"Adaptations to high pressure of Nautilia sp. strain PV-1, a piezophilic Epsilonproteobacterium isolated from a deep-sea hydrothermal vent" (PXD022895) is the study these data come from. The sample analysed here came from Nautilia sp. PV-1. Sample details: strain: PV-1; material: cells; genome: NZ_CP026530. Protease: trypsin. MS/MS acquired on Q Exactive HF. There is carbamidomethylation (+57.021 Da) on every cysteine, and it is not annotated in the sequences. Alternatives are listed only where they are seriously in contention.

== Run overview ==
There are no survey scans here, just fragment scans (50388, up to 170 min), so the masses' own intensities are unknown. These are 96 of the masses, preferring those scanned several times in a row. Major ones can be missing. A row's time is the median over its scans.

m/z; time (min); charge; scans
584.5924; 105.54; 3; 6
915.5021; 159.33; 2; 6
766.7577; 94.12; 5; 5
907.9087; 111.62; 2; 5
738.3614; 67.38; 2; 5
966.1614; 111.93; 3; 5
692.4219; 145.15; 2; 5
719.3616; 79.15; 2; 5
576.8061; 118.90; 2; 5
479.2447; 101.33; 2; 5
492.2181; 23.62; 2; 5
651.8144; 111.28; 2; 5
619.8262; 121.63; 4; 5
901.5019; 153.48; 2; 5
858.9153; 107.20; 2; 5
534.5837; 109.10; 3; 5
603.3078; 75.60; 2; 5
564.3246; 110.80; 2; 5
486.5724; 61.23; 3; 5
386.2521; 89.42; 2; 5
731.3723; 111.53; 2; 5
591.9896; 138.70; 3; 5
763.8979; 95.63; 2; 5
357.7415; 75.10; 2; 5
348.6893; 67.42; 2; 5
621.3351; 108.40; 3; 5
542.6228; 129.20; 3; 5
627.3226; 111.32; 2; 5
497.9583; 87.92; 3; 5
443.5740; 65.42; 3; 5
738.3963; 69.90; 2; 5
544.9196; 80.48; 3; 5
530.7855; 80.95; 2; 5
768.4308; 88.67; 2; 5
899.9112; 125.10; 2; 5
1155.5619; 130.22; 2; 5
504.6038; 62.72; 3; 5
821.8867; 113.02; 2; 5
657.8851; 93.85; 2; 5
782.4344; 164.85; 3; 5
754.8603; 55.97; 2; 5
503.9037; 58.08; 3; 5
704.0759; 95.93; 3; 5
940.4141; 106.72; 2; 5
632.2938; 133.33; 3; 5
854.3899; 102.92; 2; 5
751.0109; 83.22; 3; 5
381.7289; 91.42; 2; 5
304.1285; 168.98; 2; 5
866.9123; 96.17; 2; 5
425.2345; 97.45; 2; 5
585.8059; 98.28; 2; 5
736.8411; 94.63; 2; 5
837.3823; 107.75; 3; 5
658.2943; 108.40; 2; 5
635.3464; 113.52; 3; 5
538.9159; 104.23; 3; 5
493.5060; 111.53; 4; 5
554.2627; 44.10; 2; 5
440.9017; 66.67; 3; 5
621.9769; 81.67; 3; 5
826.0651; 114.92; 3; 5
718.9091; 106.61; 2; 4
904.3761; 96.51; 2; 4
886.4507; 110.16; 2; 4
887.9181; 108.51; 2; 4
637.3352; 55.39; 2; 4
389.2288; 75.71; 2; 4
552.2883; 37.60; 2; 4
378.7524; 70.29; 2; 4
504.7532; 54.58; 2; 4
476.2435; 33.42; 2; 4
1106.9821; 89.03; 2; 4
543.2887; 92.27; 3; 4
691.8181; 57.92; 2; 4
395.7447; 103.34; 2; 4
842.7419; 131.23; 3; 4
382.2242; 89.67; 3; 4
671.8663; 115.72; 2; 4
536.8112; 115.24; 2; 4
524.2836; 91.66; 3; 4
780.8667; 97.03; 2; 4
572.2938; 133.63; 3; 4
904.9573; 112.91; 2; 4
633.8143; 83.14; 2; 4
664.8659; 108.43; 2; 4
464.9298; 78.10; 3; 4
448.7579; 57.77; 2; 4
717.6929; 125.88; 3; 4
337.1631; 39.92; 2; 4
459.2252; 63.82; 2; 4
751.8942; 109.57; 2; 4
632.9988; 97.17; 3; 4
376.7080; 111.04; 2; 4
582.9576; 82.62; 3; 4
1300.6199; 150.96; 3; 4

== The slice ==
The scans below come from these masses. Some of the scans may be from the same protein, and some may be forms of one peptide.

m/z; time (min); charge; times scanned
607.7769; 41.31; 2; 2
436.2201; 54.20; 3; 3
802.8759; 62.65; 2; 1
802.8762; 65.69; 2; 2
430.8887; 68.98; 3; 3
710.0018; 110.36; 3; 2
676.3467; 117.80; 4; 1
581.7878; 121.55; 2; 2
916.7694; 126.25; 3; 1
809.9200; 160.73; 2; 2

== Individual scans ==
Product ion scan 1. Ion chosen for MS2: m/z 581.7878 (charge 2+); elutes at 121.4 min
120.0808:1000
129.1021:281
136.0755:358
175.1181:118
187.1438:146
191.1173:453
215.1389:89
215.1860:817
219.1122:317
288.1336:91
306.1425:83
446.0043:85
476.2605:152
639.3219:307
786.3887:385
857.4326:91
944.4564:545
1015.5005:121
Potential peptides:
- FASAFYGPFR - high
From: Delta-aminolevulinic acid dehydratase (hemB, B9L8M2, Nautilia profundicola)
Fragment assignments: immonium F at 120.0808, immonium Y at 136.0755, y(1) at 175.1181, a(2) at 191.1173, b(2) at 219.1122, b(3)-H2O at 288.1336, b(3) at 306.1425, y(4) at 476.2605, y(5) at 639.3219, y(6) at 786.3887, y(7) at 857.4326, y(8) at 944.4564, y(9) at 1015.5005

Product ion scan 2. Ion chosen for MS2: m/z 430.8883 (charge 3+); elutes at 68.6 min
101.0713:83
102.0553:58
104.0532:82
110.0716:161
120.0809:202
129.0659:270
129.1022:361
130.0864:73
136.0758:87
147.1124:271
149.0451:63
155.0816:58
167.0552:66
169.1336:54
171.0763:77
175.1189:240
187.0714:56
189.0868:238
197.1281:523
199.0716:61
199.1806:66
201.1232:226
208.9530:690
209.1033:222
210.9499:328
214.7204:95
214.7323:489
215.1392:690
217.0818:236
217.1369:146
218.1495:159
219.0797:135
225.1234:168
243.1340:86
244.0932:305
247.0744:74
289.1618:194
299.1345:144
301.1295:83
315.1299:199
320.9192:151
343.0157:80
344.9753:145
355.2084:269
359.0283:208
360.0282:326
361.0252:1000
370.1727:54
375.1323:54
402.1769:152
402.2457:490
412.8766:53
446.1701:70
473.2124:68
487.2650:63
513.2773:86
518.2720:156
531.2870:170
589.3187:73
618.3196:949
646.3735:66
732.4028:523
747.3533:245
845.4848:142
Potential peptides:
- AGADMIITYHAK - high
From: Delta-aminolevulinic acid dehydratase (hemB, B9L8M2, Nautilia profundicola)
Fragment assignments: a(2) at 101.0713, immonium M at 104.0532, immonium H at 110.0716, b(2) at 129.0659, y(1)-H2O at 129.1022, y(1)-NH3 at 130.0864, immonium Y at 136.0758, y(1) at 147.1124, y(2)-NH3 at 201.1232, y(2) at 218.1495, int. GAD at 244.0932, b(4) at 315.1299, y(3) at 355.2084, int. GADM at 375.1323, int. TYH at 402.1769, b(5) at 446.1701, int. TYHA at 473.2124, y(4) at 518.2720, y(6) at 732.4028, y(7) at 845.4848

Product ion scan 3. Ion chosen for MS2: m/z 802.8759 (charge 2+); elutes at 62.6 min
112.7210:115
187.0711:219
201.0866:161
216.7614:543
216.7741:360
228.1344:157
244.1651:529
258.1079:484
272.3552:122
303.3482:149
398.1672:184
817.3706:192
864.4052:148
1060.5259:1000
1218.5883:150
Potential peptides:
- DAAESAPVDNEYVPK - fairly high
From: Delta-aminolevulinic acid dehydratase (hemB, B9L8M2, Nautilia profundicola)
Fragment assignments: b(2) at 187.0711, int. AE at 201.0866, y(2) at 244.1651, b(3) at 258.1079, y(7) at 864.4052, y(9) at 1060.5259, y(11) at 1218.5883

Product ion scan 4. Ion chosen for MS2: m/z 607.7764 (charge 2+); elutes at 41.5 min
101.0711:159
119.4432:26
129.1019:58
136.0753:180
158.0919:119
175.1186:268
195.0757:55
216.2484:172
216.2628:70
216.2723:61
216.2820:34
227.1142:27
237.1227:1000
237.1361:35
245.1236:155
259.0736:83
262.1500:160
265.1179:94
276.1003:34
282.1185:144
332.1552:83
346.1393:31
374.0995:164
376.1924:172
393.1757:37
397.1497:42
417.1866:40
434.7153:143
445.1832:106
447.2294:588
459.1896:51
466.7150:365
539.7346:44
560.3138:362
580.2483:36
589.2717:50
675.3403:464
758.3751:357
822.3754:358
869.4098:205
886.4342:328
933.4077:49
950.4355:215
Potential peptides:
- TYQM[Oxidation]DIANSR - high
From: Delta-aminolevulinic acid dehydratase (hemB, B9L8M2, Nautilia profundicola)
Fragment assignments: immonium Q at 101.0711, immonium Y at 136.0753, y(1)-NH3 at 158.0919, y(1) at 175.1186, a(2) at 237.1227, y(2)-NH3 at 245.1236, y(2) at 262.1500, b(2) at 265.1179, int. QM[Oxidation] at 276.1003, y(3) at 376.1924, b(3) at 393.1757, y(4) at 447.2294, y(8)-H2O++ at 466.7150, y(5) at 560.3138, y(6) at 675.3403, y(7)-CH4SO at 758.3751, y(7) at 822.3754, y(8)-CH4SO at 886.4342, y(8)-NH3 at 933.4077, y(8) at 950.4355

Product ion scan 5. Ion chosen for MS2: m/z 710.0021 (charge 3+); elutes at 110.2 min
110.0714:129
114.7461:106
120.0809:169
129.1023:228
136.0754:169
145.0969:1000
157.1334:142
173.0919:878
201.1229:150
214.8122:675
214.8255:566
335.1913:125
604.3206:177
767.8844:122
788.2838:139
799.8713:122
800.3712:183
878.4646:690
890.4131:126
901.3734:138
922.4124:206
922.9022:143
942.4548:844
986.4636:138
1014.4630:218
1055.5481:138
Potential peptides:
- TALDEDGFSHIPIM[Oxidation]SYSTK - fairly high
From: Delta-aminolevulinic acid dehydratase (hemB, B9L8M2, Nautilia profundicola)
Fragment assignments: immonium H at 110.0714, immonium F at 120.0809, y(1)-H2O at 129.1023, immonium Y at 136.0754, a(2) at 145.0969, b(2) at 173.0919, y(3) at 335.1913, y(14)++ at 799.8713, y(14)++ 13C at 800.3712, y(8)-CH4SO at 878.4646, y(8) at 942.4548, y(9) at 1055.5481

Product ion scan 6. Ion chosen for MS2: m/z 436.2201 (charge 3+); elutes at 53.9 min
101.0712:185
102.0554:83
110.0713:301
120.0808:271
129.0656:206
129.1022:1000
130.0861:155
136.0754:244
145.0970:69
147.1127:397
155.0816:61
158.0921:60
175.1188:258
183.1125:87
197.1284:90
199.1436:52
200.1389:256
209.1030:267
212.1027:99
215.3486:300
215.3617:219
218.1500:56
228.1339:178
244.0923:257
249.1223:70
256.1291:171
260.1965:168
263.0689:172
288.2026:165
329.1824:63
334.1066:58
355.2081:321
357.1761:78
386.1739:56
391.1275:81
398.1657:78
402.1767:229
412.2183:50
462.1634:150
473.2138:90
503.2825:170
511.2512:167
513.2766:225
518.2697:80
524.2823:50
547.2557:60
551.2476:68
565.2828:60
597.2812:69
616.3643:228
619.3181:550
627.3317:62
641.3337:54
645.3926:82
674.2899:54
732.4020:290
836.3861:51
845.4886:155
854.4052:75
Against scan 2, the neutral mass is about 16.00 Da heavier. Recurring here: that scan's b(2), y(1), y(2), y(3), y(4), y(6) and y(7). Shifted by that mass: that scan's b(5) to 462.1634.
Potential peptides:
- AGADM[Oxidation]IITYHAK - high
From: Delta-aminolevulinic acid dehydratase (hemB, B9L8M2, Nautilia profundicola)
Fragment assignments: a(2) at 101.0712, immonium H at 110.0713, b(2) at 129.0656, y(1)-H2O at 129.1022, y(1)-NH3 at 130.0861, immonium Y at 136.0754, y(1) at 147.1127, y(2)-H2O at 200.1389, y(2) at 218.1500, int. GAD at 244.0923, int. ADM[Oxidation] at 334.1066, y(3) at 355.2081, int. GADM[Oxidation] at 391.1275, b(5)-CH4SO at 398.1657, int. TYH at 402.1767, b(5) at 462.1634, int. TYHA at 473.2138, b(6)-CH4SO at 511.2512, y(4) at 518.2697, y(5) at 619.3181, y(6) at 732.4020, y(7) at 845.4886

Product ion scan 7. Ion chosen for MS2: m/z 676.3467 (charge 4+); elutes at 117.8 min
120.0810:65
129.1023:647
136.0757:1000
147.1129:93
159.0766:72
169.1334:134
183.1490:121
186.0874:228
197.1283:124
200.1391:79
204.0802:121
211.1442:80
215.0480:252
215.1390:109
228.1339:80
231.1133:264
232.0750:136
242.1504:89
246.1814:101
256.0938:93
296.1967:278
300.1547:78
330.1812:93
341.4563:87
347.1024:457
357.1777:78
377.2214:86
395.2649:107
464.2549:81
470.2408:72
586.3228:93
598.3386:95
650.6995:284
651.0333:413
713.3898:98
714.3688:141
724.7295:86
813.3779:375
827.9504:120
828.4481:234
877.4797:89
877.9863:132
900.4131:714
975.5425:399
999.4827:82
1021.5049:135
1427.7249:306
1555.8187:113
Potential peptides:
- EIKENTLKPLCVYNVSGEYSMVK selected as M+1 - fairly high
From: Delta-aminolevulinic acid dehydratase (hemB, B9L8M2, Nautilia profundicola)
Fragment assignments: y(1)-H2O at 129.1023, immonium Y at 136.0757, y(1) at 147.1129, a(2) at 215.1390, y(2) at 246.1814, y(3) at 377.2214, y(4) at 464.2549, int. PLCV at 470.2408, b(12)++ at 713.3898, y(7) at 813.3779, b(7) at 828.4481, y(8) at 900.4131, y(9) at 999.4827

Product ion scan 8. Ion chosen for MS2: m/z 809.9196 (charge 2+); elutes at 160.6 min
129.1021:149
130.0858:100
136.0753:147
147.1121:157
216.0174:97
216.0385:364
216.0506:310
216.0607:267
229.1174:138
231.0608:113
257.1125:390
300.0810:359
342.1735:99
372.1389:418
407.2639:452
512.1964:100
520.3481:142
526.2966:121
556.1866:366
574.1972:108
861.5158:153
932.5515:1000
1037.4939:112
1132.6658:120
Potential peptides: no peptide assigned

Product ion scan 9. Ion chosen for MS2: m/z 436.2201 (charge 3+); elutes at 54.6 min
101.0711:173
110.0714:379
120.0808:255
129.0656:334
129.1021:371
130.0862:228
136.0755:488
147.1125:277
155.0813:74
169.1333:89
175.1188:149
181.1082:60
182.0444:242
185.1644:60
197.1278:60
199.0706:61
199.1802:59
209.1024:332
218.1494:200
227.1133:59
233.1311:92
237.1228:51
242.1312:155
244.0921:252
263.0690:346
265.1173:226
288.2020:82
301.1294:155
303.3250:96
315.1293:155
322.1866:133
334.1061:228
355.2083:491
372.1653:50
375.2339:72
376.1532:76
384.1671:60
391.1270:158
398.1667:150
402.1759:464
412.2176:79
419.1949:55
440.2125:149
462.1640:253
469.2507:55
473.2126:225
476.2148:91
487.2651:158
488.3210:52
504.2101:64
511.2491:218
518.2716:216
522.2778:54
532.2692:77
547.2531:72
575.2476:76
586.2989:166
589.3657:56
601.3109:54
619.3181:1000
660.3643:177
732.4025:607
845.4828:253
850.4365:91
The same precursor as scan 6. The peaks in common include that scan's b(5), y(1), y(2), y(3), y(4), y(5), y(6) and y(7).
Potential peptides:
- AGADM[Oxidation]IITYHAK - high
From: Delta-aminolevulinic acid dehydratase (hemB, B9L8M2, Nautilia profundicola)
Fragment assignments: a(2) at 101.0711, immonium H at 110.0714, b(2) at 129.0656, y(1)-H2O at 129.1021, y(1)-NH3 at 130.0862, immonium Y at 136.0755, y(1) at 147.1125, int. HA-CO at 181.1082, int. HA at 209.1024, y(2) at 218.1494, int. TY-CO at 237.1228, int. GAD at 244.0921, int. DM[Oxidation] at 263.0690, int. TY at 265.1173, int. YH at 301.1294, b(4) at 315.1293, int. ADM[Oxidation] at 334.1061, y(3) at 355.2083, int. YHA at 372.1653, int. DM[Oxidation]I at 376.1532, int. TYH-H2O at 384.1671, int. GADM[Oxidation] at 391.1270, b(5)-CH4SO at 398.1667, int. TYH at 402.1759, b(5) at 462.1640, int. TYHA at 473.2126, b(6)-CH4SO at 511.2491, y(4) at 518.2716, a(6) at 547.2531, b(6) at 575.2476, y(5)-H2O at 601.3109, y(5) at 619.3181, y(6) at 732.4025, y(7) at 845.4828

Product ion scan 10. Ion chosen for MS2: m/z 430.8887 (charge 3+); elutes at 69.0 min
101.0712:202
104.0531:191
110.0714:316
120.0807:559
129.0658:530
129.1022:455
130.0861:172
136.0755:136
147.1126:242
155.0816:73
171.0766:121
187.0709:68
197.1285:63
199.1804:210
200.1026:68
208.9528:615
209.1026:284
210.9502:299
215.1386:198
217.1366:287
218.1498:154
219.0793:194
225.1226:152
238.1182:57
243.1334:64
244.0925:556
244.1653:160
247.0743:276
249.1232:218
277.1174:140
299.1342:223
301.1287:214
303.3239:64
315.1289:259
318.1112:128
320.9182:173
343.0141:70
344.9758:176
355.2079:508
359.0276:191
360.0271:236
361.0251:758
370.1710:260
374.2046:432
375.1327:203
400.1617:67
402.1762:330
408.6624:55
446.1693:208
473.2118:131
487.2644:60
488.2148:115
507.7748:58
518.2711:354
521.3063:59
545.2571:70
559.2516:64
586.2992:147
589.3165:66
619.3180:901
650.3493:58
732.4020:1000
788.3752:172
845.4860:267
The same precursor as scan 2 and at about the same time. The peaks in common include scan 2's b(4), b(5), y(1), y(2), y(3), y(4), y(6) and y(7).
Potential peptides:
- AGADMIITYHAK - high
From: Delta-aminolevulinic acid dehydratase (hemB, B9L8M2, Nautilia profundicola)
Fragment assignments: a(2) at 101.0712, immonium M at 104.0531, immonium H at 110.0714, b(2) at 129.0658, y(1)-H2O at 129.1022, y(1)-NH3 at 130.0861, immonium Y at 136.0755, y(1) at 147.1126, b(3) at 200.1026, y(2) at 218.1498, int. GAD at 244.0925, b(4) at 315.1289, int. ADM at 318.1112, y(3) at 355.2079, int. GADM at 375.1327, int. TYH at 402.1762, b(5) at 446.1693, int. TYHA at 473.2118, y(4) at 518.2711, b(6) at 559.2516, y(5) at 619.3180, y(6) at 732.4020, y(7) at 845.4860

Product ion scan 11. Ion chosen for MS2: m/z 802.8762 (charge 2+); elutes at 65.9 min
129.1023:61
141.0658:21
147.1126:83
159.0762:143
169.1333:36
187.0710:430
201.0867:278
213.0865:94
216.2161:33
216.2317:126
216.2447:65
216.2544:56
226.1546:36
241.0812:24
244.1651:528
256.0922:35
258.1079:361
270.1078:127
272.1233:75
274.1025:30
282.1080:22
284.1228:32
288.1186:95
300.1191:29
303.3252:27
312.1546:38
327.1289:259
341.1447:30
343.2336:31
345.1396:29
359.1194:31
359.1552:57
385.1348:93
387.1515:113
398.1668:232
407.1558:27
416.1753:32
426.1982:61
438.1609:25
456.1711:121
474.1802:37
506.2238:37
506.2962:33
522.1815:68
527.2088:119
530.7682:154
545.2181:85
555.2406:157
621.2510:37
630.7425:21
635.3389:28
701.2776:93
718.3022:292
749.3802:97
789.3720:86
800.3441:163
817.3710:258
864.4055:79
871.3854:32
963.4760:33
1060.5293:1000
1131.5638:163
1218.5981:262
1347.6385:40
The same precursor as scan 3, but 3 min later. Recurring here: that scan's b(2), b(3), y(2), y(7), y(9) and y(11).
Potential peptides:
- DAAESAPVDNEYVPK - high
From: Delta-aminolevulinic acid dehydratase (hemB, B9L8M2, Nautilia profundicola)
Fragment assignments: y(1)-H2O at 129.1023, y(1) at 147.1126, a(2) at 159.0762, b(2) at 187.0710, int. AE at 201.0867, y(2)-H2O at 226.1546, y(2) at 244.1651, b(3) at 258.1079, int. AES-H2O at 270.1078, int. AAE at 272.1233, int. AES at 288.1186, int. PVD at 312.1546, y(3) at 343.2336, int. DNE at 359.1194, a(4) at 359.1552, b(4) at 387.1515, int. NEY at 407.1558, int. PVDN at 426.1982, b(5)-H2O at 456.1711, b(5) at 474.1802, int. NEYV at 506.2238, y(4) at 506.2962, int. DNEY at 522.1815, b(6)-H2O at 527.2088, y(9)++ at 530.7682, b(6) at 545.2181, int. PVDNE at 555.2406, y(5) at 635.3389, int. PVDNEY at 718.3022, y(6) at 749.3802, y(7) at 864.4055, y(8) at 963.4760, y(9) at 1060.5293, y(10) at 1131.5638, y(11) at 1218.5981, y(12) at 1347.6385

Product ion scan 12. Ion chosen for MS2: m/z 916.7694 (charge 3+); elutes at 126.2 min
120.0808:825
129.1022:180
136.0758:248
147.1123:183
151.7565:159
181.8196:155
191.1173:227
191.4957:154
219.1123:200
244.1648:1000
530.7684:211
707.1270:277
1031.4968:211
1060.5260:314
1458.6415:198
Relative to scan 11, this peptide measures about 1143.55 Da heavier. Shared peaks include scan 11's y(1), y(2), y(9) and y(9)++.
Potential peptides:
- FASAFYGPFRDAAESAPVDNEYVPK - low
From: Delta-aminolevulinic acid dehydratase (hemB, B9L8M2, Nautilia profundicola), if the peptide is right
Fragment assignments: immonium F at 120.0808, y(1)-H2O at 129.1022, immonium Y at 136.0758, y(1) at 147.1123, a(2) at 191.1173, b(2) at 219.1123, y(2) at 244.1648, y(9)++ at 530.7684, y(19)++ at 1031.4968, y(9) at 1060.5260

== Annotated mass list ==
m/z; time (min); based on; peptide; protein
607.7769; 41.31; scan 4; TYQM[Oxidation]DIANSR; hemB
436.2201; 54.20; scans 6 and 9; AGADM[Oxidation]IITYHAK; hemB
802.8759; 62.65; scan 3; DAAESAPVDNEYVPK; hemB
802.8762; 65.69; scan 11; DAAESAPVDNEYVPK; hemB
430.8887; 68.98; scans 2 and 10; AGADMIITYHAK; hemB
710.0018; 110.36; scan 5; TALDEDGFSHIPIM[Oxidation]SYSTK; hemB
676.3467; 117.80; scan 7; EIKENTLKPLCVYNVSGEYSMVK selected as M+1; hemB
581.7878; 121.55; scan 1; FASAFYGPFR; hemB
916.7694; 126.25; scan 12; FASAFYGPFRDAAESAPVDNEYVPK (uncertain); hemB, if the peptide is right
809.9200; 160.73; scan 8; not assigned; -

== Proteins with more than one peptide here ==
- Scans 1, 2, 3, 4, 5, 6, 7, 9, 10 and 11: 6 peptides of Delta-aminolevulinic acid dehydratase (hemB, B9L8M2, Nautilia profundicola). These scans cover residues 175-218, 222-231, 262-284 and 308-319 of its 326 residues. Scan 12 may belong here too.